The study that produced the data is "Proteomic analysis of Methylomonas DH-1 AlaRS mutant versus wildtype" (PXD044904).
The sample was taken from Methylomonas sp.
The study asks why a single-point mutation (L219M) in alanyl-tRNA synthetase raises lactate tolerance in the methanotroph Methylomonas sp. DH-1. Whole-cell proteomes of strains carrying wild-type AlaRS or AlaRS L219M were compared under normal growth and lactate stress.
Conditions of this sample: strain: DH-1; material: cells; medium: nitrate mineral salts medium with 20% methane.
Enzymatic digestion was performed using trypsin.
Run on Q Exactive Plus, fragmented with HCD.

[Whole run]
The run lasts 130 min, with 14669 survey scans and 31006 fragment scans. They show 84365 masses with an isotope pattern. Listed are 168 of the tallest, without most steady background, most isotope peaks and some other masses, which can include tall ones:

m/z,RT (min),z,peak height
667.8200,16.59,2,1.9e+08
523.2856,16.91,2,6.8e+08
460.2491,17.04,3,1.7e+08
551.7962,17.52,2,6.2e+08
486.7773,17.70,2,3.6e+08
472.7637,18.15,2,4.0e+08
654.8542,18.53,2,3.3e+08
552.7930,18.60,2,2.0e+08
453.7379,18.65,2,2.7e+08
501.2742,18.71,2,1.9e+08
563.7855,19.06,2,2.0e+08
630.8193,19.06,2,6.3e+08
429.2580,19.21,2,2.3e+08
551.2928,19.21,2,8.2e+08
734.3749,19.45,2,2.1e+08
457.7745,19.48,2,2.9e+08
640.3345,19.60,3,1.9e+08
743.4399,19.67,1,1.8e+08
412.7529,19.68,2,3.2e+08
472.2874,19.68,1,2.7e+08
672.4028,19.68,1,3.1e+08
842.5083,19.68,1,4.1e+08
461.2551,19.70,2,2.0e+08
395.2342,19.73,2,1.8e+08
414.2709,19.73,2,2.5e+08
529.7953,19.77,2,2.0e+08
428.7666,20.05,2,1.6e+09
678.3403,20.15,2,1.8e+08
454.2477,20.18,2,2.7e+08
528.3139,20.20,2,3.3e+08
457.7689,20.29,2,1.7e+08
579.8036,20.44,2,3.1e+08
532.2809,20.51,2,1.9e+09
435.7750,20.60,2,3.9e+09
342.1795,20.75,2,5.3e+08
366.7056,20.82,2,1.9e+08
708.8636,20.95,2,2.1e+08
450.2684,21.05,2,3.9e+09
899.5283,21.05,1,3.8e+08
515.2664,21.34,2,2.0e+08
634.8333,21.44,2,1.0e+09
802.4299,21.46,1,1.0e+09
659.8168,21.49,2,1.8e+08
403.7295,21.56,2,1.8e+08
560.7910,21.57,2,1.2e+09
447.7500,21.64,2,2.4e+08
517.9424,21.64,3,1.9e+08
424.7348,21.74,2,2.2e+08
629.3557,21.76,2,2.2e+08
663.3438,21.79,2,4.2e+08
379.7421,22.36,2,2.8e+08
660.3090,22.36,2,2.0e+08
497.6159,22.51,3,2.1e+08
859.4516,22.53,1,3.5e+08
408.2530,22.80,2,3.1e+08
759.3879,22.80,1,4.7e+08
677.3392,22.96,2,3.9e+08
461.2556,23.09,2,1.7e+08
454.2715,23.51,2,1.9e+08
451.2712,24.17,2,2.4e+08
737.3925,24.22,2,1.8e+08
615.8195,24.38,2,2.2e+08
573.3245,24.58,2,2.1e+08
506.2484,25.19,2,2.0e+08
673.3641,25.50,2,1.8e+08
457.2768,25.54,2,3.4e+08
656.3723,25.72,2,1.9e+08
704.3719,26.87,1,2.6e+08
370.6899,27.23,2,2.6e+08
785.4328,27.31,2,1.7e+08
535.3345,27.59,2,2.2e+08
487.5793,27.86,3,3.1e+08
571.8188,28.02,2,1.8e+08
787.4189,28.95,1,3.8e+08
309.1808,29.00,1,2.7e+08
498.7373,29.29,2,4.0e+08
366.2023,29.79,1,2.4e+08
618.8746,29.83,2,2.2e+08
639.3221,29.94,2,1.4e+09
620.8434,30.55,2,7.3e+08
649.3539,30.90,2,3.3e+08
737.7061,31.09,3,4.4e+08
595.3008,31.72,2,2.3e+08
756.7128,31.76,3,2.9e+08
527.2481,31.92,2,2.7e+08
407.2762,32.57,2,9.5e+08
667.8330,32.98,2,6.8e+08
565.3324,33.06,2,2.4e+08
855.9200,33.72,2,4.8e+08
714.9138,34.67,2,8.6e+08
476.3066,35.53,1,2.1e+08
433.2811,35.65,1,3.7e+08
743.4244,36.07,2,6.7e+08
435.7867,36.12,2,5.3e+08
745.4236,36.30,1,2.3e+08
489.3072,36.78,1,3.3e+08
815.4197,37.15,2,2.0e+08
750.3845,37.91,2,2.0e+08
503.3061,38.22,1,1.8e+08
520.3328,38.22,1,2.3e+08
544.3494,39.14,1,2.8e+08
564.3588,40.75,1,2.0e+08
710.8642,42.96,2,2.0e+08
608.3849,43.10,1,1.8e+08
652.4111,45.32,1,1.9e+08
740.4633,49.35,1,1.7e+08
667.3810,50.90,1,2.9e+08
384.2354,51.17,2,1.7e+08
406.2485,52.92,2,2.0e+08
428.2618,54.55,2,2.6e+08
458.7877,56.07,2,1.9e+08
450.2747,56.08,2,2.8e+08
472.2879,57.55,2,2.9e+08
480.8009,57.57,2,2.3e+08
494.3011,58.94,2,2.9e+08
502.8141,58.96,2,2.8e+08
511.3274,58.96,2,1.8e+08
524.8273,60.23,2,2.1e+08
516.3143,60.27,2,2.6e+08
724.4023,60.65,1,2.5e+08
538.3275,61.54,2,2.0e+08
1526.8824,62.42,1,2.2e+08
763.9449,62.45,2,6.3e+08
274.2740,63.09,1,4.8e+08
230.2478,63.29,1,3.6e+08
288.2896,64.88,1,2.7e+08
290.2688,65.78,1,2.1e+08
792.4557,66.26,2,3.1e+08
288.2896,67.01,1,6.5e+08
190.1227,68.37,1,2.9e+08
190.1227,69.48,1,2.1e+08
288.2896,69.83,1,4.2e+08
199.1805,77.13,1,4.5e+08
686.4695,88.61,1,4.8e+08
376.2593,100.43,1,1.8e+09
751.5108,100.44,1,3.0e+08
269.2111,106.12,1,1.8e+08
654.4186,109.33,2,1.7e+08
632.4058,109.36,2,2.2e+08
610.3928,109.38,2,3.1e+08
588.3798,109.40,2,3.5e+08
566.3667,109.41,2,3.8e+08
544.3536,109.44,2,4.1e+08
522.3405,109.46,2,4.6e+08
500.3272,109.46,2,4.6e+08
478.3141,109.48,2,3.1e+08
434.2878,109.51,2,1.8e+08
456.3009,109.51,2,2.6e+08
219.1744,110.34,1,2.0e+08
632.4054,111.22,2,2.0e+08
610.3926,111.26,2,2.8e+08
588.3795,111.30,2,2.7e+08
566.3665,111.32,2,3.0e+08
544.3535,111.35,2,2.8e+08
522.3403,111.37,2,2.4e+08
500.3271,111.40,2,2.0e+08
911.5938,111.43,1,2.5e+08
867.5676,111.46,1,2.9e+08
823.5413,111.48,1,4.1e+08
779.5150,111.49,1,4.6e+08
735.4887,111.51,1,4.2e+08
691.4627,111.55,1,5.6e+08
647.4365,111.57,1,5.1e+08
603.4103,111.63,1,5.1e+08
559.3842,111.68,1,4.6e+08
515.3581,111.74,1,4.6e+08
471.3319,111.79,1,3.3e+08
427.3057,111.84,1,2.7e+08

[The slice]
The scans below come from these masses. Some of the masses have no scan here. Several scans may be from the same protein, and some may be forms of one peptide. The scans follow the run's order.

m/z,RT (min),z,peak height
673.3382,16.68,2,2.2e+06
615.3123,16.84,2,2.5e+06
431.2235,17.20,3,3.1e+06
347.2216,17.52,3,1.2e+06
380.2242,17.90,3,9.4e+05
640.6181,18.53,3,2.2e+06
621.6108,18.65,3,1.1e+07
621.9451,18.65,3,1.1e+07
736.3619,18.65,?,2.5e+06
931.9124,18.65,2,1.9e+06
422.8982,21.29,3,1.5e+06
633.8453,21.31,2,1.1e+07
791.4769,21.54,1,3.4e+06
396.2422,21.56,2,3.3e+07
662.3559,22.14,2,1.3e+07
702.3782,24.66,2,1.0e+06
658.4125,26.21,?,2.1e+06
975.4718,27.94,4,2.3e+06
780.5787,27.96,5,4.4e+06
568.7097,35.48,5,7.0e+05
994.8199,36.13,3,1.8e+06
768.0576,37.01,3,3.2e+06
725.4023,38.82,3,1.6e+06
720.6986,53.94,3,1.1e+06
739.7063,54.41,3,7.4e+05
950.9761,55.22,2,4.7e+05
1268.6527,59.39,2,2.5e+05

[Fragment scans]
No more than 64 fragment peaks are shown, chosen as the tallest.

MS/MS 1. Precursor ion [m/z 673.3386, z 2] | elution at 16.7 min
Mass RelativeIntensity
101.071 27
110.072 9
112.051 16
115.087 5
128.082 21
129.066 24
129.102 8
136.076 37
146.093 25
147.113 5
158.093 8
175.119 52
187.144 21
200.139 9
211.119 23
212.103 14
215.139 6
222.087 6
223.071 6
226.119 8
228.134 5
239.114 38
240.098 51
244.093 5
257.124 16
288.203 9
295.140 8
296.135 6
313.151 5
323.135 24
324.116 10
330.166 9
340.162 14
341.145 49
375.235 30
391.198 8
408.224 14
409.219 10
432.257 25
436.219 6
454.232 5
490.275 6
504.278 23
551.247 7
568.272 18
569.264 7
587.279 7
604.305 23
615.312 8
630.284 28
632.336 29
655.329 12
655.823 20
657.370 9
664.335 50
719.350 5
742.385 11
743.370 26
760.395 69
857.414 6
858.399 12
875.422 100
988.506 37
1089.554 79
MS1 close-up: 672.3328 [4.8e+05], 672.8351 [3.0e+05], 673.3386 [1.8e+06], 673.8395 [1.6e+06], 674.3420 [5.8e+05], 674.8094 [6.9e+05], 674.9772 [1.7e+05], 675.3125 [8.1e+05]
Peptide: QQTLDQQESLR (prob. 99%)
Source protein: Peptidase C14 caspase catalytic subunit p20 (A1356_18700, A0A291IGH3, Methylomonas koyamae)
Fragment matches: 875.422 [y7], 1089.554 [y9], 760.395 [y6], 175.119 [y1], 240.098 [b2-NH3], 664.335 [precursor-H2O 2+], 341.145 [b3-NH3], 239.114 [b2-H2O], 988.506 [y8], 375.235 [y3], 632.336 [y5], 101.071 [a1], 743.370 [y6-NH3], 504.278 [y4], 187.144 [int TL-CO], 568.272 [b5-H2O], 257.124 [b2], 340.162 [b3-H2O], 858.399 [y7-NH3], 742.385 [y6-H2O], 330.166 [int TLD], 288.203 [y2], 615.312 [y5-NH3], 158.093 [y1-NH3], 215.139 [int TL], 857.414 [y7-H2O], 244.093 [int DQ], 454.232 [b4-NH3]

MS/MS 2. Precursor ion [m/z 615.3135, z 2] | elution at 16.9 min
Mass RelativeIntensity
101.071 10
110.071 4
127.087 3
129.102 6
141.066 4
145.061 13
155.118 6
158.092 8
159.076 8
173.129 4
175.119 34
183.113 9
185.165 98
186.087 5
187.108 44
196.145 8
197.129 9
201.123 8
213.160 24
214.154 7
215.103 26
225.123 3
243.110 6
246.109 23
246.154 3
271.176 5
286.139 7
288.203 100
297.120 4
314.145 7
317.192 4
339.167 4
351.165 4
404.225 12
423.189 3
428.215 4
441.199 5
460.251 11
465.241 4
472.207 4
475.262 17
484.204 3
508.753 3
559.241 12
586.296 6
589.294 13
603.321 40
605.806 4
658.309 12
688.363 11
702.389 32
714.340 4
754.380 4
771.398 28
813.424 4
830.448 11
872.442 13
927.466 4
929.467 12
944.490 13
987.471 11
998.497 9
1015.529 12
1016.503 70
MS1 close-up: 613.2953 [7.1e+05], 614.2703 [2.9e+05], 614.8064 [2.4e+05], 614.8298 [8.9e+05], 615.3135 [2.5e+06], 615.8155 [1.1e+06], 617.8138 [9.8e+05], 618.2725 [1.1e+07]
Peptide: DVANQVQASAAR (prob. 99%)
Source protein: Peptidase C14 caspase catalytic subunit p20 (A1356_18700, A0A291IGH3, Methylomonas koyamae)
Fragment matches: 187.108 [a2], 603.321 [y6], 175.119 [y1], 702.389 [y7], 215.103 [b2], 475.262 [y5], 944.490 [y9], 404.225 [y4], 1015.529 [y10], 830.448 [y8], 101.071 [Imm-Q], 998.497 [y10-NH3], 158.092 [y1-NH3], 314.145 [int ANQ], 286.139 [b3], 586.296 [y6-NH3], 813.424 [y8-NH3], 927.466 [y9-NH3], 317.192 [y3], 246.154 [y2]

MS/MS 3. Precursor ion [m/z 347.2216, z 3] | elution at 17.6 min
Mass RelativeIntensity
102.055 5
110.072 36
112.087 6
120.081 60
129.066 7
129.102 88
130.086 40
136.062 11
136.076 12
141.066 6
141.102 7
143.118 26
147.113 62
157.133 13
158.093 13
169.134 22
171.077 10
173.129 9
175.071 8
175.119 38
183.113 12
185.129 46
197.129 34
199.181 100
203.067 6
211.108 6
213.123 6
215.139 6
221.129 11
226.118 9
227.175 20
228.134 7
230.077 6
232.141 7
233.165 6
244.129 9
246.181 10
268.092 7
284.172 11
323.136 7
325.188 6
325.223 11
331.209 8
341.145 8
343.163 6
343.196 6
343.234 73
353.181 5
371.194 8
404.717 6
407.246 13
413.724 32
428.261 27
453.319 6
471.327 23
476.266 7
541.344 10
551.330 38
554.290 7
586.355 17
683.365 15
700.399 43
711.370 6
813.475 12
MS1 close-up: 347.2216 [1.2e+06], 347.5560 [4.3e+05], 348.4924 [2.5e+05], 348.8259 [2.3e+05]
Peptide: LLLNDKPVK (prob. 99%)
Source protein: Peptidase C14 caspase catalytic subunit p20 (A1356_18700, A0A291IGH3, Methylomonas koyamae)
Fragment matches: 199.181 [a2], 129.102 [y1-H2O], 343.234 [y3], 147.113 [y1], 700.399 [y6], 130.086 [y1-NH3], 471.327 [y4], 227.175 [b2], 586.355 [y5], 407.246 [y7 2+], 813.475 [y7], 325.223 [y3-H2O], 246.181 [y2], 343.163 [int LND], 453.319 [y4-H2O]

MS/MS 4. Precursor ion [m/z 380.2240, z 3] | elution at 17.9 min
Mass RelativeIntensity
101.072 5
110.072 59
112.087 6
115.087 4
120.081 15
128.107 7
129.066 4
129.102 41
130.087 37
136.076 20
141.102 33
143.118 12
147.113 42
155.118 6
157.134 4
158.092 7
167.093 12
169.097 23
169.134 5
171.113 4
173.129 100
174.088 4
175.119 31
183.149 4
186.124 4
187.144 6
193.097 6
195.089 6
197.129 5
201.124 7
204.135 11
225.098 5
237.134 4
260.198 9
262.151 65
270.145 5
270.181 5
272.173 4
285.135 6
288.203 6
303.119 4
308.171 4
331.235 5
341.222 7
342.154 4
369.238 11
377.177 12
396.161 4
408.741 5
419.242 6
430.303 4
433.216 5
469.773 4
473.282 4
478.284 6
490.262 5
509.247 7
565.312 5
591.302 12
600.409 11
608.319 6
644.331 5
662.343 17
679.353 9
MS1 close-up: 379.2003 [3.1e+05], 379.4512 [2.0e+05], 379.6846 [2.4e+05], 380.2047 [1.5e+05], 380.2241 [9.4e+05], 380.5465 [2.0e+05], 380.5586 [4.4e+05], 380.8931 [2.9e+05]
Peptide: SLNSHGIVAIK (prob. 95%)
Source protein: Cell division protein FtsA (ftsA, A0A177MCP5, Methylomonas methanica)
Fragment matches: 173.129 [a2], 110.072 [Imm-H], 147.113 [y1], 129.102 [y1-H2O], 130.087 [y1-NH3], 369.238 [y7 2+], 600.409 [y6], 260.198 [y2], 201.124 [b2], 331.235 [y3], 270.181 [int GIV], 396.161 [int NSHG], 308.171 [int HGI], 469.773 [y9 2+], 430.303 [y4]

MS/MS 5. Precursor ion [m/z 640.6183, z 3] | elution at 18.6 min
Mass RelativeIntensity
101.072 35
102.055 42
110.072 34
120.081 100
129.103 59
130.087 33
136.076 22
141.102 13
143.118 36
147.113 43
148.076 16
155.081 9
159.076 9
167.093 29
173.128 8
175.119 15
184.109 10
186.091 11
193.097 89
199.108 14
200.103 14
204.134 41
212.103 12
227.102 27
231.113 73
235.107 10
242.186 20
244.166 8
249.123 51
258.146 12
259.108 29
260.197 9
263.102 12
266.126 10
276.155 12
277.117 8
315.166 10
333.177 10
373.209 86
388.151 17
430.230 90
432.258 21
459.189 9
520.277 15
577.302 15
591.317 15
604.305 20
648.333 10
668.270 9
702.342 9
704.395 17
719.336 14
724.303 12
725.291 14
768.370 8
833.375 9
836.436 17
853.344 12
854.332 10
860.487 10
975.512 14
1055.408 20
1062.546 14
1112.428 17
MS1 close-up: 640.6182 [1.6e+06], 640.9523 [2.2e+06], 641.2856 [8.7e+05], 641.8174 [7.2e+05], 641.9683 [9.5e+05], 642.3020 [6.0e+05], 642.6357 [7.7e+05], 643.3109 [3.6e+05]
Peptide: EFEAAHGESD(+57.02)AQAFPEK (prob. 30%); else EFEAAH(+57.02)GESDAQAFPEK (prob. 5%); else other (prob. 65%)
Source protein: ribonucleoside-diphosphate reductase (A1356_12805, A0A291IIH1, Methylomonas koyamae), if the peptide is right
Fragment matches (top candidate): 120.081 [Imm-F], 373.209 [y3], 129.103 [y1-H2O], 249.123 [a2], 147.113 [y1], 102.055 [a1], 101.072 [Imm-Q], 110.072 [Imm-H], 130.087 [y1-NH3], 259.108 [b2-H2O], 388.151 [b3-H2O], 1112.428 [b10-H2O], 520.277 [y4], 591.317 [y5], 724.303 [b7-H2O], 853.344 [b8-H2O], 258.146 [y2-H2O], 276.155 [y2], 266.126 [int AHG], 459.189 [b4-H2O], 702.342 [y6-NH3], 277.117 [b2]

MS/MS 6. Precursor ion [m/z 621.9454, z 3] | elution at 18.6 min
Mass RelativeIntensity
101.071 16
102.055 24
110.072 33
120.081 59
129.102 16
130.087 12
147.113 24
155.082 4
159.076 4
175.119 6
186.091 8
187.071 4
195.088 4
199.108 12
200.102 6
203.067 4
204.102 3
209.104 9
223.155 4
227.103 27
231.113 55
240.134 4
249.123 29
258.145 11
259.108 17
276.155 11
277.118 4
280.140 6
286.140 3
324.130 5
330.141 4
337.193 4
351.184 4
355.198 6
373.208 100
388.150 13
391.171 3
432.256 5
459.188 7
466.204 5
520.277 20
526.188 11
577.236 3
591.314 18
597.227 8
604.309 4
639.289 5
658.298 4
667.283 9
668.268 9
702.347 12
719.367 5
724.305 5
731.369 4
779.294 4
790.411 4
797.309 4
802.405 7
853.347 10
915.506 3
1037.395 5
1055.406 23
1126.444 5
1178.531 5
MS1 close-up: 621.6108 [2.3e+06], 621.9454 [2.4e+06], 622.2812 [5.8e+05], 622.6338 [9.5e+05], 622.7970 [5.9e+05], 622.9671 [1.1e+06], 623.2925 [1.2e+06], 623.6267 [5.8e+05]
Peptide: EFEAAHGESDAQAFPEK selected as M+1 (prob. 99%)
Source protein: ribonucleoside-diphosphate reductase (A1356_12805, A0A291IIH1, Methylomonas koyamae)
Fragment matches: 373.208 [y3], 120.081 [Imm-F], 110.072 [Imm-H], 249.123 [a2], 227.103 [int PE], 102.055 [a1], 147.113 [y1], 1055.406 [b10-H2O], 520.277 [y4], 591.314 [y5], 259.108 [b2-H2O], 101.071 [Imm-Q], 129.102 [y1-H2O], 388.150 [b3-H2O], 199.108 [int PE-CO], 130.087 [y1-NH3], 702.347 [y6-NH3], 276.155 [y2], 258.145 [y2-H2O], 853.347 [b8-H2O], 667.283 [b6-H2O], 209.104 [int AH], 459.188 [b4-H2O], 355.198 [y3-H2O], 200.102 [int AQ], 280.140 [int AAH], 1178.531 [y11], 724.305 [b7-H2O], 719.367 [y6], 1126.444 [b11-H2O], 324.130 [int HGE], 203.067 [int SD], 658.298 [y12 2+], 195.088 [int HG], 159.076 [int GE-CO], 790.411 [y7], 187.071 [int GE], 351.184 [y6-H2O 2+], 277.118 [b2]

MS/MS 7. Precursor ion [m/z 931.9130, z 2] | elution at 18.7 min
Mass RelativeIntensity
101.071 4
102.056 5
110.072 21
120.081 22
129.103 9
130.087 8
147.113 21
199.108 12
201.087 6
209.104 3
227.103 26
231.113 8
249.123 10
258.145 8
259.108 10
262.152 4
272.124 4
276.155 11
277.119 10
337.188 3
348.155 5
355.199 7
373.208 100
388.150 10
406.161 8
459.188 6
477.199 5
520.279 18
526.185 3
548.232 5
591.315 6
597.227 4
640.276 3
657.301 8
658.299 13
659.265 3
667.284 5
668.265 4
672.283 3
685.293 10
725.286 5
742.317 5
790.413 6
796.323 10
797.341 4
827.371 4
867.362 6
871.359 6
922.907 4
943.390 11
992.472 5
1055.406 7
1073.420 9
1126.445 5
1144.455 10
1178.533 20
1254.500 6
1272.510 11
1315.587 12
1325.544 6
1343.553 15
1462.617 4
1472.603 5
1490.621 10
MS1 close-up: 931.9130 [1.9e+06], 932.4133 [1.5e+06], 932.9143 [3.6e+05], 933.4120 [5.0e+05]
Peptide: EFEAAHGESDAQAFPEK (prob. 99%)
Source protein: ribonucleoside-diphosphate reductase (A1356_12805, A0A291IIH1, Methylomonas koyamae)
Fragment matches: 373.208 [y3], 227.103 [int PE], 120.081 [Imm-F], 147.113 [y1], 110.072 [Imm-H], 1178.533 [y11], 520.279 [y4], 1343.553 [b13], 658.299 [y12 2+], 1315.587 [y12], 199.108 [int PE-CO], 1272.510 [b12], 276.155 [y2], 259.108 [b2-H2O], 388.150 [b3-H2O], 685.293 [b6], 249.123 [a2], 1144.455 [b11], 277.119 [b2], 1490.621 [b14], 1073.420 [b10], 129.103 [y1-H2O], 258.145 [y2-H2O], 130.087 [y1-NH3], 657.301 [a6], 406.161 [b3], 1055.406 [b10-H2O], 355.199 [y3-H2O], 201.087 [int EA], 790.413 [y7], 871.359 [b8], 591.315 [y5], 459.188 [b4-H2O], 1325.544 [b13-H2O], 1254.500 [b12-H2O], 742.317 [b7], 992.472 [y9], 102.056 [a1], 1126.445 [b11-H2O], 477.199 [b4], 667.284 [b6-H2O], 348.155 [int FEA], 1472.603 [b14-H2O], 548.232 [b5], 922.907 [precursor-H2O 2+], 101.071 [Imm-Q], 1462.617 [a14], 272.124 [int EAA], 209.104 [int AH], 672.283 [b13 2+]

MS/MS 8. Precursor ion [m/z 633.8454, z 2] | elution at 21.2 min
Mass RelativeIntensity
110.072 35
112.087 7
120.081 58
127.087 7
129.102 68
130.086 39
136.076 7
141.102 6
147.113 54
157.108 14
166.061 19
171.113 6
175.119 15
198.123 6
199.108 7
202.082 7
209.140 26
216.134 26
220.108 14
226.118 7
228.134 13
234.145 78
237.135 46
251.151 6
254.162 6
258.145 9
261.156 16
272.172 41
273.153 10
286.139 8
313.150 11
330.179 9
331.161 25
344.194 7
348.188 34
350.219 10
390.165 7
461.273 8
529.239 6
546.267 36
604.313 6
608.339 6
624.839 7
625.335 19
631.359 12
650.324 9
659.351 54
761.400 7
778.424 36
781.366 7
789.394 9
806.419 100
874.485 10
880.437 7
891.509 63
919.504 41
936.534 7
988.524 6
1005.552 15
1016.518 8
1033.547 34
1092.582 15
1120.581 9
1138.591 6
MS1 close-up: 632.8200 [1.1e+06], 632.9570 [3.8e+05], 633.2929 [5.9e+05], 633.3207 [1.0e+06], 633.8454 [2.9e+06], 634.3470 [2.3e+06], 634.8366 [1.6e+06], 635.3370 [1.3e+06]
Peptide: RPYEIFINSK (prob. 99%)
Source protein: ribonucleoside-diphosphate reductase (A1356_12805, A0A291IIH1, Methylomonas koyamae)
Fragment matches: 806.419 [b6], 234.145 [y2], 129.102 [y1-H2O], 891.509 [a7], 120.081 [Imm-F], 147.113 [y1], 659.351 [b5], 237.135 [b2-NH3], 919.504 [b7], 130.086 [y1-NH3], 546.267 [b4], 778.424 [a6], 348.188 [y3], 1033.547 [b8], 216.134 [y2-H2O], 331.161 [y3-NH3], 625.335 [precursor-NH3 2+], 1092.582 [y9-H2O], 1005.552 [a8], 228.134 [int IN], 631.359 [a5], 789.394 [b6-NH3], 330.179 [b5 2+], 1120.581 [b9], 1016.518 [b8-NH3], 461.273 [y4], 624.839 [precursor-H2O 2+], 390.165 [int PYE], 112.087 [Imm-R-NH3], 136.076 [Imm-Y], 202.082 [int NS], 529.239 [b4-NH3], 608.339 [y5], 254.162 [b2]

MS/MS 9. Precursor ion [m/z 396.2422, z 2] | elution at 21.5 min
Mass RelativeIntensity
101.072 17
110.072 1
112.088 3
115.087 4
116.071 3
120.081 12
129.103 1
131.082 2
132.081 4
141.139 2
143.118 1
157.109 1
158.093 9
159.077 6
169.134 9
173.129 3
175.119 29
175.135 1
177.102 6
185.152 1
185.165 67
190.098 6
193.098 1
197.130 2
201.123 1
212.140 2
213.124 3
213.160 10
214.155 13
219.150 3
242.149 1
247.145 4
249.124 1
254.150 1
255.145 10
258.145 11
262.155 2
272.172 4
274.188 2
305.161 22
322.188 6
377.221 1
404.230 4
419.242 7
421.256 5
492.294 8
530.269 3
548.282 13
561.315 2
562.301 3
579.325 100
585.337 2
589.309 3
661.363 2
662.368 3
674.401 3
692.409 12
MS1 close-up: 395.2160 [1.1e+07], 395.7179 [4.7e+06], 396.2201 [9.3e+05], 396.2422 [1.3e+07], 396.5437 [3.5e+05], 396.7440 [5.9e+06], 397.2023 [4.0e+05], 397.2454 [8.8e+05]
Peptide: VISAVFR (prob. 99%)
Source protein: ribonucleoside-diphosphate reductase (A1356_12805, A0A291IIH1, Methylomonas koyamae)
Fragment matches: 579.325 [y5], 185.165 [a2], 175.119 [y1], 305.161 [y2-NH3], 692.409 [y6], 120.081 [Imm-F], 258.145 [int SAV], 213.160 [b2], 158.093 [y1-NH3], 492.294 [y4], 159.077 [int SA], 322.188 [y2], 421.256 [y3], 404.230 [y3-NH3], 247.145 [int VF], 173.129 [int IS-CO], 562.301 [y5-NH3], 219.150 [int VF-CO], 112.088 [Imm-R-NH3], 674.401 [y6-H2O], 131.082 [int SA-CO], 561.315 [y5-H2O], 201.123 [int IS], 157.109 [y1-H2O]

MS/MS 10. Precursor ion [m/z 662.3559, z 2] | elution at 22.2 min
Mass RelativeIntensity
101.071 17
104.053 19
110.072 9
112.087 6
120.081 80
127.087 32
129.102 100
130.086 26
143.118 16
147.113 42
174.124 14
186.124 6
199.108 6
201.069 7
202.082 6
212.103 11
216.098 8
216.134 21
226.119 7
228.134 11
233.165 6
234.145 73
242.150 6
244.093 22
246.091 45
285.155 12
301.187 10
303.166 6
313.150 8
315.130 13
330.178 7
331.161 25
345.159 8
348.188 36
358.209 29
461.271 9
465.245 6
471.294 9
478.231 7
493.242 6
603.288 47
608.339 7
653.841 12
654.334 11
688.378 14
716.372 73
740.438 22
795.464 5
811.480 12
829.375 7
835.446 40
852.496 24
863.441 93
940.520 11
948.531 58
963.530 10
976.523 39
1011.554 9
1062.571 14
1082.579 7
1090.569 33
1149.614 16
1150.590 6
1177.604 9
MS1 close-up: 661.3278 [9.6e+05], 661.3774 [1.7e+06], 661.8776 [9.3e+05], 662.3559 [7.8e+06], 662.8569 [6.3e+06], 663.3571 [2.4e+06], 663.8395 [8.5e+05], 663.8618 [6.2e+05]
Against scan 8, the neutral mass is about 57.02 Da heavier. The peaks in common include scan 8's y1, y2, y3, y4 and y5. Moved by the same mass: scan 8's b4 to 603.288, b5 to 716.372, b6 to 863.441, b7 to 976.523, b8 to 1090.569.
Peptide: (+57.02)-RPYEIFINSK (prob. 55%); else RPYE(+57.02)IFINSK (prob. 10%); else other (prob. 35%)
Source protein: ribonucleoside-diphosphate reductase (A1356_12805, A0A291IIH1, Methylomonas koyamae), if the peptide is right
Fragment matches (top candidate): 129.102 [y1-H2O], 863.441 [b6], 120.081 [Imm-F], 716.372 [b5], 234.145 [y2], 948.531 [a7], 603.288 [b4], 147.113 [y1], 835.446 [a6], 976.523 [b7], 348.188 [y3], 1090.569 [b8], 130.086 [y1-NH3], 331.161 [y3-NH3], 216.134 [y2-H2O], 1062.571 [a8], 688.378 [a5], 653.841 [precursor-NH3 2+], 228.134 [int IN], 461.271 [y4], 1177.604 [b9], 330.178 [y3-H2O], 608.339 [y5], 112.087 [Imm-R-NH3], 202.082 [int NS]

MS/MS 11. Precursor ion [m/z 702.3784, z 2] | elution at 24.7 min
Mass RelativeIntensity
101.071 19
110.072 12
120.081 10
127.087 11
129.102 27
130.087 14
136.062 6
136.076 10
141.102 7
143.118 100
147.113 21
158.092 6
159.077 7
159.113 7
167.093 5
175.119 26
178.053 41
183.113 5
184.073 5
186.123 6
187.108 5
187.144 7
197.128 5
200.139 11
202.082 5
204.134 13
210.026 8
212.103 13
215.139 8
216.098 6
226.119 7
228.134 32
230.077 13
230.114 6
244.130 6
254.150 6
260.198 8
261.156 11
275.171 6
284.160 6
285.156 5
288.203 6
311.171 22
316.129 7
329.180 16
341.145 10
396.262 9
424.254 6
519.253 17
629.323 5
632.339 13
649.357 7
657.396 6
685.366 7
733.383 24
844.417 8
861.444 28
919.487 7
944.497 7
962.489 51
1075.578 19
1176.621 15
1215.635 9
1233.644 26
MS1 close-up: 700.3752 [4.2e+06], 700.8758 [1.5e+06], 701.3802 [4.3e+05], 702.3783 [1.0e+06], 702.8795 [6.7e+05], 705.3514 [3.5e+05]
Peptide: (+57.02)-LGTLTQTLSQER (prob. 85%); else other (prob. 15%)
Source protein: Peptidase C14 caspase catalytic subunit p20 (A1356_18700, A0A291IGH3, Methylomonas koyamae)
Fragment matches: 143.118 [a1], 962.489 [y8], 228.134 [b2], 861.444 [y7], 175.119 [y1], 1233.644 [y11], 733.383 [y6], 311.171 [b3-H2O], 101.071 [Imm-Q], 1075.578 [y9], 519.253 [y4], 329.180 [b3], 1176.621 [y10], 212.103 [int TQ-H2O], 632.339 [y5], 200.139 [a2], 1215.635 [y11-H2O], 844.417 [y7-NH3], 215.139 [int TL], 159.077 [int GT], 187.144 [int TL-CO], 216.098 [int SQ], 424.254 [b4-H2O], 230.114 [int TQ], 158.092 [y1-NH3], 197.128 [int TL-H2O]

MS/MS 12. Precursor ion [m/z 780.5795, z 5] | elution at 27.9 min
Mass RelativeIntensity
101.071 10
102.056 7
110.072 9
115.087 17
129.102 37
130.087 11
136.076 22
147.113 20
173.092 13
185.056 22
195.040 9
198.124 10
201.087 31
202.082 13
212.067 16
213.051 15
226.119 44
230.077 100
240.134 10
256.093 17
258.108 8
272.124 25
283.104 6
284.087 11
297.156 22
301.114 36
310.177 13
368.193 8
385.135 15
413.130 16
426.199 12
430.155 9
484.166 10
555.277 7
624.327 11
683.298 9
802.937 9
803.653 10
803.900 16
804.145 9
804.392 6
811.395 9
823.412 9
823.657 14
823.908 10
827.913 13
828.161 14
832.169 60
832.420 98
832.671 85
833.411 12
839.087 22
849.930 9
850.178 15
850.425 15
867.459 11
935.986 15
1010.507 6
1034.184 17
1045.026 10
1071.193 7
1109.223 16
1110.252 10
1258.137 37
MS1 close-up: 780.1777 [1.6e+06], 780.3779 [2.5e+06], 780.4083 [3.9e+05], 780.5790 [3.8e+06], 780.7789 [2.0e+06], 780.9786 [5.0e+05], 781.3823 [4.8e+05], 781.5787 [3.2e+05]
Peptide: DNAEAAPQAEQEKPSLESMHENVERPEVLLGSTYK selected as M+2 (prob. 90%)
Source protein: ribonucleoside-diphosphate reductase (A1356_12805, A0A291IIH1, Methylomonas koyamae)
Fragment matches: 230.077 [b2], 1258.137 [y22 2+], 129.102 [y1-H2O], 301.114 [b3], 272.124 [int AEA], 136.076 [Imm-Y], 297.156 [int APQ], 839.087 [y22 3+], 147.113 [y1], 1034.184 [y27 3+], 1109.223 [y29 3+], 413.130 [b4-NH3], 212.067 [b2-H2O], 935.986 [y16 2+], 213.051 [b2-NH3], 310.177 [y2], 202.082 [a2], 426.199 [int PQAE], 867.459 [y15 2+], 624.327 [y16 3+], 284.087 [b3-NH3], 130.087 [y1-NH3], 484.166 [b5-NH3], 101.071 [Imm-Q], 1045.026 [y18 2+], 240.134 [int AAP], 110.072 [Imm-H], 802.937 [y14 2+], 683.298 [b13-NH3 2+], 430.155 [b4], 368.193 [int AAPQ], 555.277 [y5], 102.056 [Imm-E], 1010.507 [y26 3+], 283.104 [b3-H2O]

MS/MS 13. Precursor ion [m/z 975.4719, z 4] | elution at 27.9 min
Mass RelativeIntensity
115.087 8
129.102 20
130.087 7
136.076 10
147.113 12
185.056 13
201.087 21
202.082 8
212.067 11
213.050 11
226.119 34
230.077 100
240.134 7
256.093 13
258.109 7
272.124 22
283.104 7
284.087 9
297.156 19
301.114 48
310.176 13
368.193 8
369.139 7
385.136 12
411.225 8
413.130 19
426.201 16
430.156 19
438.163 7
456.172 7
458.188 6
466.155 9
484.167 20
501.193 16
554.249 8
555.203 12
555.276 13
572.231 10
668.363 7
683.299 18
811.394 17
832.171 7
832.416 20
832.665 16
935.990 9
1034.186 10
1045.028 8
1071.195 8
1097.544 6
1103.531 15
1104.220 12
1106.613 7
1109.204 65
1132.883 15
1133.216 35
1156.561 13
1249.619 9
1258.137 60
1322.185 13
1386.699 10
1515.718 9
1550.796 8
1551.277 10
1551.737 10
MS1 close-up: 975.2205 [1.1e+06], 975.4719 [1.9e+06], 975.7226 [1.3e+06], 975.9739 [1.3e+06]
Peptide: DNAEAAPQAEQEKPSLESMHENVERPEVLLGSTYK selected as M+2 (prob. 98%)
Source protein: ribonucleoside-diphosphate reductase (A1356_12805, A0A291IIH1, Methylomonas koyamae)
Fragment matches: 230.077 [b2], 1109.204 [y29 3+], 1258.137 [y22 2+], 301.114 [b3], 1133.216 [y30 3+ iso1], 226.119 [int PQ], 272.124 [int AEA], 201.087 [int AE], 484.167 [b5-NH3], 129.102 [y1-H2O], 413.130 [b4-NH3], 430.156 [b4], 297.156 [int APQ], 683.299 [b13-NH3 2+], 501.193 [b5], 426.201 [int PQAE], 1132.883 [y30 3+], 555.276 [y5], 310.176 [y2], 1156.561 [y31 3+], 1322.185 [y23 2+], 147.113 [y1], 555.203 [b6-NH3], 212.067 [b2-H2O], 213.050 [b2-NH3], 572.231 [b6], 1034.186 [y27 3+], 136.076 [Imm-Y], 1386.699 [y24 2+], 1249.619 [y22-NH3 2+], 284.087 [b3-NH3], 935.990 [y16 2+], 202.082 [a2], 368.193 [int AAPQ], 411.225 [y3], 1045.028 [y18 2+], 283.104 [b3-H2O], 130.087 [y1-NH3], 668.363 [y6], 1106.613 [y10], 240.134 [int AAP], 258.109 [int EQ], 458.188 [int AEQE]

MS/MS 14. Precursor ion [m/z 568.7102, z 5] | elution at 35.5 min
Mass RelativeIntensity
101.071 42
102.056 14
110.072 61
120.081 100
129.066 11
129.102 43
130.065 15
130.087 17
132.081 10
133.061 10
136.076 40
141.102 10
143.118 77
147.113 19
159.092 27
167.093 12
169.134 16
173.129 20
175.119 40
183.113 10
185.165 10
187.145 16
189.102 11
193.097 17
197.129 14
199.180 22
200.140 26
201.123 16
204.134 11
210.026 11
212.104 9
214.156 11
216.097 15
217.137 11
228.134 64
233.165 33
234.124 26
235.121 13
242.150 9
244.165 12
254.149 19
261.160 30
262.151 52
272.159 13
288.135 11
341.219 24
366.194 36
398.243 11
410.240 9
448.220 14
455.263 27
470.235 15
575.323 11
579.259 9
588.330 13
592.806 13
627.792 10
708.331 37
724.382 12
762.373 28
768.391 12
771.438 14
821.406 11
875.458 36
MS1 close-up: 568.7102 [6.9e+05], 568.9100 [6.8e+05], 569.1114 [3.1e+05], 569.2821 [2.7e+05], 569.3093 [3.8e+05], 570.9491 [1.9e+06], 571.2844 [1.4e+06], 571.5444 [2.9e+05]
Peptide: unidentified

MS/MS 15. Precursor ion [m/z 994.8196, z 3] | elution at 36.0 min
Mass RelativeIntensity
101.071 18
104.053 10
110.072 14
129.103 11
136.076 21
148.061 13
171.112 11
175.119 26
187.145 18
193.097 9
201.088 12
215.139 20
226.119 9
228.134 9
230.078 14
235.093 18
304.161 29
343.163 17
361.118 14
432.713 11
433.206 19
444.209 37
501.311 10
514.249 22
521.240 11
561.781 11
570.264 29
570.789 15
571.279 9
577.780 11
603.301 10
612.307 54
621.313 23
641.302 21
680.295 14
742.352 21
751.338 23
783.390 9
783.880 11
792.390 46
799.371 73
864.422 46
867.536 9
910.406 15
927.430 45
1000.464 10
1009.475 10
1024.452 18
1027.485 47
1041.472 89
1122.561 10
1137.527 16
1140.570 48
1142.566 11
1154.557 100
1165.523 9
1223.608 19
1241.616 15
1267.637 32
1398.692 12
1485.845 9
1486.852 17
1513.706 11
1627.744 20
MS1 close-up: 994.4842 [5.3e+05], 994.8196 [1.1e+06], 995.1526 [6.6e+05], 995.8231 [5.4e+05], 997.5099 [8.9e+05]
Peptide: TPQSEHALYITINDMILNQGTAHEER selected as M+1 (prob. 99%)
Source protein: ribonucleoside-diphosphate reductase (A1356_12805, A0A291IIH1, Methylomonas koyamae)
Fragment matches: 1154.557 [y10], 1041.472 [y9], 799.371 [y7], 612.307 [b11-H2O 2+], 1140.570 [b10], 1027.485 [b9], 792.390 [b14 2+], 864.422 [b8], 927.430 [y8], 444.209 [int TIND], 1267.637 [y11], 304.161 [y2], 570.264 [y4], 175.119 [y1], 621.313 [b11 2+], 751.338 [b7], 514.249 [b9 2+], 742.352 [y6], 136.076 [Imm-Y], 641.302 [y5], 215.139 [int IT], 1627.744 [y14], 1223.608 [b11-H2O], 433.206 [y3], 187.145 [int IT-CO], 1024.452 [y9-NH3], 101.071 [Imm-Q], 343.163 [int IND], 1137.527 [y10-NH3], 1241.616 [b11], 570.789 [b10 2+], 910.406 [y8-NH3], 361.118 [int NDM], 680.295 [b6], 110.072 [Imm-H], 230.078 [int ND], 1398.692 [y12], 577.780 [y10 2+], 783.880 [b14-NH3 2+], 1513.706 [y13], 171.112 [a2], 432.713 [b8 2+], 521.240 [y9 2+], 1142.566 [y20-H2O 2+], 561.781 [b10-H2O 2+], 104.053 [Imm-M], 1009.475 [b9-H2O], 1122.561 [b10-H2O], 228.134 [int IN], 783.390 [b14-H2O 2+], 226.119 [int PQ]

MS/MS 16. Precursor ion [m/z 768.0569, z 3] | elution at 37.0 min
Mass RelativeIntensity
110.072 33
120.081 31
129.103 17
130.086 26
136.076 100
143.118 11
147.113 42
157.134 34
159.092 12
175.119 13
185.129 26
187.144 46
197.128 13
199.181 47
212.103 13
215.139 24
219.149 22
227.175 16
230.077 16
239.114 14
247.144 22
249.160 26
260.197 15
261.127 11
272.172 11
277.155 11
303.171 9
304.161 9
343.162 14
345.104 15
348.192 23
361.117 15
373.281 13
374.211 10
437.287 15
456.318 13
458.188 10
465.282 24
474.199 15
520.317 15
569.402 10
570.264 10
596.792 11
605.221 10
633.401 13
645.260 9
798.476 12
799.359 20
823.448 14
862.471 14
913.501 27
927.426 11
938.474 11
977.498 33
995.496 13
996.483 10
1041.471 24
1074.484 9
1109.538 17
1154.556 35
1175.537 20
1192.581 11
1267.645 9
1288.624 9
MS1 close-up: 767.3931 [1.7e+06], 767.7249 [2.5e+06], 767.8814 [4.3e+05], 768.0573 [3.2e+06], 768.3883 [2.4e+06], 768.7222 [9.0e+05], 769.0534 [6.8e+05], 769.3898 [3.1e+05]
Peptide: ALYITINDMILNQGTAHEER (prob. 99%)
Source protein: ribonucleoside-diphosphate reductase (A1356_12805, A0A291IIH1, Methylomonas koyamae)
Fragment matches: 136.076 [Imm-Y], 1154.556 [y10], 157.134 [a2], 110.072 [Imm-H], 185.129 [b2], 1041.471 [y9], 348.192 [b3], 474.199 [int INDM], 361.117 [int NDM], 343.162 [int IND], 175.119 [y1], 927.426 [y8], 570.264 [y4], 304.161 [y2], 1267.645 [y11]

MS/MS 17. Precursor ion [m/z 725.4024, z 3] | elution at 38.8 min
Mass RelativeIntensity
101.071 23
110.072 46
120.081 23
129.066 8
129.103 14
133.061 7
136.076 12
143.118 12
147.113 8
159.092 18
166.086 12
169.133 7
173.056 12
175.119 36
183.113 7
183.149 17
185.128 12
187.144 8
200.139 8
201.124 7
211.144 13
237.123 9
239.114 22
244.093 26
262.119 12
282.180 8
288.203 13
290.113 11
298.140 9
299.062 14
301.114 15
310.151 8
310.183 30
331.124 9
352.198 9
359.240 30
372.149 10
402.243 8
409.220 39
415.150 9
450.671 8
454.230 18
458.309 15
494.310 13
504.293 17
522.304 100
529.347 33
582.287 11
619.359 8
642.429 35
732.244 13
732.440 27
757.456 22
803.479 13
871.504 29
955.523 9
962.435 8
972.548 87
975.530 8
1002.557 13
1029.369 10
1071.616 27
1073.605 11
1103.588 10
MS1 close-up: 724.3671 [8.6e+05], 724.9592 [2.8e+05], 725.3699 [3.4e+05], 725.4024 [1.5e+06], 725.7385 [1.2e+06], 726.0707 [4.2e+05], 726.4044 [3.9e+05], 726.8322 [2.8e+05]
Peptide: HTAVIPIAGDQVTNDIAVALR (prob. 99%)
Source protein: Cell division protein FtsA (ftsA, A0A177MCP5, Methylomonas methanica)
Fragment matches: 522.304 [b5], 972.548 [y9], 110.072 [Imm-H], 409.220 [b4], 175.119 [y1], 642.429 [y6], 529.347 [y5], 310.183 [b6 2+], 359.240 [y3], 871.504 [y8], 1071.616 [y10], 732.440 [b7], 244.093 [int DQ], 101.071 [Imm-Q], 757.456 [y7], 239.114 [b2], 454.230 [int PIAGD], 504.293 [b5-H2O], 183.149 [int IP-CO], 458.309 [y4], 301.114 [int GDQ], 288.203 [y2], 803.479 [b8], 211.144 [int IP], 494.310 [a5], 173.056 [int GD], 185.128 [int IA], 582.287 [int PIAGDQ], 372.149 [int AGDQ], 1103.588 [b11], 955.523 [y9-NH3], 331.124 [int TND], 975.530 [b10], 619.359 [b6], 402.243 [b8 2+], 282.180 [int PIA], 129.066 [int AG], 310.151 [b3], 183.113 [int VT-H2O], 201.124 [int VT]

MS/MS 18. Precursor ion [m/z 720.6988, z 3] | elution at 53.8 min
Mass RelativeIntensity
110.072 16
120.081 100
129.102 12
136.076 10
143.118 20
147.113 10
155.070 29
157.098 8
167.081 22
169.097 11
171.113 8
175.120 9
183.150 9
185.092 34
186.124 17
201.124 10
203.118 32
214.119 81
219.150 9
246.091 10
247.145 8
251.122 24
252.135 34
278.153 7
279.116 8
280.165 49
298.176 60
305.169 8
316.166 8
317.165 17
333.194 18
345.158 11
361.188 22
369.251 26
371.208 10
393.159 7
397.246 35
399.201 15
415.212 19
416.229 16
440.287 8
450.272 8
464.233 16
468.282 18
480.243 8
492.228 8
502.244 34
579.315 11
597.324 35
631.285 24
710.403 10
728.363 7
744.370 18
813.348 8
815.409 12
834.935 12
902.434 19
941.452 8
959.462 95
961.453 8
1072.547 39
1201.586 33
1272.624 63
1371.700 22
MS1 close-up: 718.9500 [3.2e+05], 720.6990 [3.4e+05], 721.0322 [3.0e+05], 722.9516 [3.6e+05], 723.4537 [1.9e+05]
Peptide: GGVFMPSLVAEIGSAIESHMK (prob. 99%)
Source protein: ribonucleoside-diphosphate reductase (A1356_12805, A0A291IIH1, Methylomonas koyamae)
Fragment matches: 120.081 [Imm-F], 959.462 [y9], 214.119 [b3], 1272.624 [y12], 298.176 [int PSL], 280.165 [int PSL-H2O], 1072.547 [y10], 597.324 [int PSLVAE], 397.246 [int PSLV], 502.244 [y4], 185.092 [int PS], 1201.586 [y11], 631.285 [y5], 251.122 [int FM-CO], 361.188 [b4], 1371.700 [y13], 167.081 [int PS-H2O], 143.118 [int VA-CO], 415.212 [y3], 902.434 [y8], 333.194 [a4], 468.282 [int PSLVA], 744.370 [y6], 186.124 [a3], 464.233 [a5], 110.072 [Imm-H], 399.201 [y7-H2O 2+], 834.935 [y16 2+], 815.409 [y7], 129.102 [y1-H2O], 201.124 [int SL], 147.113 [y1], 219.150 [int VF-CO], 279.116 [int FM], 941.452 [y9-H2O], 492.228 [b5], 171.113 [int VA], 157.098 [int GV], 247.145 [int VF], 278.153 [y2]

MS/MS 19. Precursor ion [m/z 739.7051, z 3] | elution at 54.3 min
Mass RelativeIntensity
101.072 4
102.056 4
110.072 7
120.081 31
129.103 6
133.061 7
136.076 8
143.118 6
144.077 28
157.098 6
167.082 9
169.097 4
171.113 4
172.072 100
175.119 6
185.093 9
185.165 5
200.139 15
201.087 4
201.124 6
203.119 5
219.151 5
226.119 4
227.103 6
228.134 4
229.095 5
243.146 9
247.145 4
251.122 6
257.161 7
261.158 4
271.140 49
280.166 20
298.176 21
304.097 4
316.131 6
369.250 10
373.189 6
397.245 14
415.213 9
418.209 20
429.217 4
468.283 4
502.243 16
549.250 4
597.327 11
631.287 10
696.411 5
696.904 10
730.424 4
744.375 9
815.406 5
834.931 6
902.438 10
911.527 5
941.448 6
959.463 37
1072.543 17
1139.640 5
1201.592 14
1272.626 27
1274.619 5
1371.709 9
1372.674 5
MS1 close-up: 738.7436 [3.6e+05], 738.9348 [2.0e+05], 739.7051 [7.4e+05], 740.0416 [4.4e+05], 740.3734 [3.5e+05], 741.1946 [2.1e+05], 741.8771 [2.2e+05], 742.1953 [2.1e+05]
Against scan 18, the neutral mass is about 57.02 Da heavier. The peaks in common include that scan's y7, y8, y9, y10, y11, y12, y13 and y16 2+. Shifted by that mass: that scan's b3 to 271.140, b4 to 418.209, b5 to 549.250.
Peptide: (+57.02)-GGVFMPSLVAEIGSAIESHMK (prob. 75%); else other (prob. 25%)
Source protein: ribonucleoside-diphosphate reductase (A1356_12805, A0A291IIH1, Methylomonas koyamae), if the peptide is right
Fragment matches: 172.072 [b2], 271.140 [b3], 959.463 [y9], 120.081 [Imm-F], 144.077 [a2], 1272.626 [y12], 298.176 [int PSL], 418.209 [b4], 280.166 [int PSL-H2O], 1072.543 [y10], 502.243 [y4], 1201.592 [y11], 397.245 [int PSLV], 597.327 [int PSLVAE], 902.438 [y8], 631.287 [y5], 415.213 [y3], 1371.709 [y13], 167.082 [int PS-H2O], 185.093 [int PS], 243.146 [a3], 744.375 [y6], 110.072 [Imm-H], 129.103 [y1-H2O], 316.131 [int MPS], 143.118 [int VA-CO], 941.448 [y9-H2O], 157.098 [int GV], 201.124 [int SL], 834.931 [y16 2+], 815.406 [y7], 219.151 [int VF-CO], 102.056 [Imm-E], 247.145 [int VF], 468.283 [int PSLVA], 171.113 [int VA], 201.087 [int AE], 429.217 [int MPSL], 549.250 [b5]

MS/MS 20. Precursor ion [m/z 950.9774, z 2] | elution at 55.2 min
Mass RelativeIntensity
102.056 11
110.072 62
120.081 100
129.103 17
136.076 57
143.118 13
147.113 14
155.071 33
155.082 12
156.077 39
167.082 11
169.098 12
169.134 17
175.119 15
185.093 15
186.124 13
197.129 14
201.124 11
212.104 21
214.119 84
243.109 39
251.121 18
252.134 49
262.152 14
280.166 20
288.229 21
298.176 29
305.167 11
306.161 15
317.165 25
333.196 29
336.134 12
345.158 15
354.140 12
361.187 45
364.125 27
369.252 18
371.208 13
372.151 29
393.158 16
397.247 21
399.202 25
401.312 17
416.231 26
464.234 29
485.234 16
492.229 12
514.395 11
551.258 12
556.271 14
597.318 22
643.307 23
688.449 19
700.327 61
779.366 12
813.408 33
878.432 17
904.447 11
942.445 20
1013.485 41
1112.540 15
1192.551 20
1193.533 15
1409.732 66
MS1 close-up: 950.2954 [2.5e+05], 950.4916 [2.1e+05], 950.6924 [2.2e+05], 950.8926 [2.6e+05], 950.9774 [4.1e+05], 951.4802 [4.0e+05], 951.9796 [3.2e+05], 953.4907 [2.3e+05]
Compared with scan 18, this peptide measures about 259.13 Da lighter. Recurring here: that scan's b3, b4 and b5. Moved by the same mass: that scan's y3 to 156.077 (y1 here), y4 to 243.109 (y2 here), y5 to 372.151 (y3 here), y6 to 485.234 (y4 here), y7 to 556.271 (y5 here).
Peptide: GGVFMPSLVAEIGSAIESH (prob. 99%)
Source protein: ribonucleoside-diphosphate reductase (A1356_12805, A0A291IIH1, Methylomonas koyamae)
Fragment matches: 120.081 [Imm-F], 214.119 [b3], 1409.732 [y14], 110.072 [Imm-H], 700.327 [y7], 361.187 [b4], 1013.485 [y10], 243.109 [y2], 156.077 [y1], 813.408 [y8], 464.234 [a5], 372.151 [y3], 298.176 [int PSL], 643.307 [y6], 397.247 [int PSLV], 942.445 [y9], 280.166 [int PSL-H2O], 485.234 [y4], 185.093 [int PS], 1112.540 [y11], 556.271 [y5], 186.124 [a3], 354.140 [y3-H2O], 492.229 [b5], 201.124 [int SL], 102.056 [Imm-E], 167.082 [int PS-H2O]

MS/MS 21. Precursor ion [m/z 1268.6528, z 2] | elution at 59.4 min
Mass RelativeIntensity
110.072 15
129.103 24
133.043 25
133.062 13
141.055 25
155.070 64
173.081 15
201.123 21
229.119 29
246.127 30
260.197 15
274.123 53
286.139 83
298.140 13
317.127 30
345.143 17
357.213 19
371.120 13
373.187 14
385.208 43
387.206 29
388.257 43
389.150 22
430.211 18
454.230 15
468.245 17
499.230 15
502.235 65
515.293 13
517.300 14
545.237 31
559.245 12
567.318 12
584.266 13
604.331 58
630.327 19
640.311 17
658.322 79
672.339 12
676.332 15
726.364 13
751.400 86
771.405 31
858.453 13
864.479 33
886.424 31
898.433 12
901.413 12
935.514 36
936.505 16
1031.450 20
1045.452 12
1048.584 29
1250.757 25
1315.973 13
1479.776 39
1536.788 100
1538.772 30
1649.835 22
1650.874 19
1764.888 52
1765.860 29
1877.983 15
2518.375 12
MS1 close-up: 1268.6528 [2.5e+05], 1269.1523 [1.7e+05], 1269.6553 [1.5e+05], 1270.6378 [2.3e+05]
Peptide: DLGVC(+57.02)LIDIGGGTTDIAIFSEGAIK selected as M+1 (prob. 50%); else DLGVC(+57.02)LIDIGGGTTDLAIFSEGAIK selected as M+1 (prob. 50%)
Source protein: Cell division protein FtsA (ftsA, A0A177MCP5, Methylomonas methanica)
Fragment matches (top candidate): 1536.788 [y16], 751.400 [y7], 286.139 [b3], 658.322 [b6], 502.235 [int C(+57.02)LID], 604.331 [y6], 274.123 [int C(+57.02)L], 1764.888 [y18], 388.257 [y4], 385.208 [b4], 1479.776 [y15], 935.514 [y9], 864.479 [y8], 545.237 [b5], 771.405 [b7], 886.424 [b8], 246.127 [int C(+57.02)L-CO], 317.127 [int GVC(+57.02)], 1048.584 [y10], 229.119 [b2], 387.206 [int C(+57.02)LI], 133.043 [Imm-C(cam)], 129.103 [y1-H2O], 201.123 [a2], 357.213 [a4], 630.327 [a6], 430.211 [int LGVC(+57.02)], 640.311 [b6-H2O], 345.143 [int SEGA], 1877.983 [y19], 260.197 [y2], 517.300 [y5], 373.187 [int VC(+57.02)L]

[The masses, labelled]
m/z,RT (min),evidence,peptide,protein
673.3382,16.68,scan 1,QQTLDQQESLR,Peptidase C14 caspase catalytic subunit p20 (A0A291IGH3)
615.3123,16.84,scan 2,DVANQVQASAAR,Peptidase C14 caspase catalytic subunit p20 (A0A291IGH3)
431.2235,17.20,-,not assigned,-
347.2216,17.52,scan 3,LLLNDKPVK,Peptidase C14 caspase catalytic subunit p20 (A0A291IGH3)
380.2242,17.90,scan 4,SLNSHGIVAIK,ftsA
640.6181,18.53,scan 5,EFEAAHGESD(+57.02)AQAFPEK (only a guess),"ribonucleoside-diphosphate reductase (A0A291IIH1), if the peptide is right"
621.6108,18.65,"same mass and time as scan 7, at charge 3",EFEAAHGESDAQAFPEK,ribonucleoside-diphosphate reductase (A0A291IIH1)
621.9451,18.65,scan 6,EFEAAHGESDAQAFPEK selected as M+1,ribonucleoside-diphosphate reductase (A0A291IIH1)
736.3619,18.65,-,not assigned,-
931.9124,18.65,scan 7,EFEAAHGESDAQAFPEK,ribonucleoside-diphosphate reductase (A0A291IIH1)
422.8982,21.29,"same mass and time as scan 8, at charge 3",RPYEIFINSK,ribonucleoside-diphosphate reductase (A0A291IIH1)
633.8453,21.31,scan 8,RPYEIFINSK,ribonucleoside-diphosphate reductase (A0A291IIH1)
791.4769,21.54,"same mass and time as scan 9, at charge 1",VISAVFR,ribonucleoside-diphosphate reductase (A0A291IIH1)
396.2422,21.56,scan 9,VISAVFR,ribonucleoside-diphosphate reductase (A0A291IIH1)
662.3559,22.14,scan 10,(+57.02)-RPYEIFINSK (uncertain),"ribonucleoside-diphosphate reductase (A0A291IIH1), if the peptide is right"
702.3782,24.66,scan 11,(+57.02)-LGTLTQTLSQER,Peptidase C14 caspase catalytic subunit p20 (A0A291IGH3)
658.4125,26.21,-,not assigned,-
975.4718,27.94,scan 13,DNAEAAPQAEQEKPSLESMHENVERPEVLLGSTYK selected as M+2,ribonucleoside-diphosphate reductase (A0A291IIH1)
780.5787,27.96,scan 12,DNAEAAPQAEQEKPSLESMHENVERPEVLLGSTYK selected as M+2,ribonucleoside-diphosphate reductase (A0A291IIH1)
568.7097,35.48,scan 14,not assigned,-
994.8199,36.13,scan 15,TPQSEHALYITINDMILNQGTAHEER selected as M+1,ribonucleoside-diphosphate reductase (A0A291IIH1)
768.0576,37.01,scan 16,ALYITINDMILNQGTAHEER,ribonucleoside-diphosphate reductase (A0A291IIH1)
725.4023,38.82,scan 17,HTAVIPIAGDQVTNDIAVALR,ftsA
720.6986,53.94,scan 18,GGVFMPSLVAEIGSAIESHMK,ribonucleoside-diphosphate reductase (A0A291IIH1)
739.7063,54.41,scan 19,(+57.02)-GGVFMPSLVAEIGSAIESHMK (uncertain),"ribonucleoside-diphosphate reductase (A0A291IIH1), if the peptide is right"
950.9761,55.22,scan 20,GGVFMPSLVAEIGSAIESH,ribonucleoside-diphosphate reductase (A0A291IIH1)
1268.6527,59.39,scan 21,DLGVC(+57.02)LIDIGGGTTDIAIFSEGAIK selected as M+1 (I or L uncertain),ftsA

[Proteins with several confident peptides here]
- Scans 1, 2, 3 and 11: 4 peptides of Peptidase C14 caspase catalytic subunit p20 (A1356_18700, A0A291IGH3, Methylomonas koyamae). These scans cover residues 223-233, 281-292, 429-437 and 711-722 of its 750 residues.
- Scans 4, 17 and 21: 3 peptides of Cell division protein FtsA (ftsA, A0A177MCP5, Methylomonas methanica). These scans cover residues 90-100 and 203-248 of its 408 residues.
- Scans 6, 7, 8, 9, 12, 13, 15, 16, 18 and 20: 8 peptides of ribonucleoside-diphosphate reductase (A1356_12805, A0A291IIH1, Methylomonas koyamae). These scans cover residues 19-53, 56-91, 105-111, 137-157 and 181-197 of its 227 residues. Scans 5, 10 and 19 may belong here too.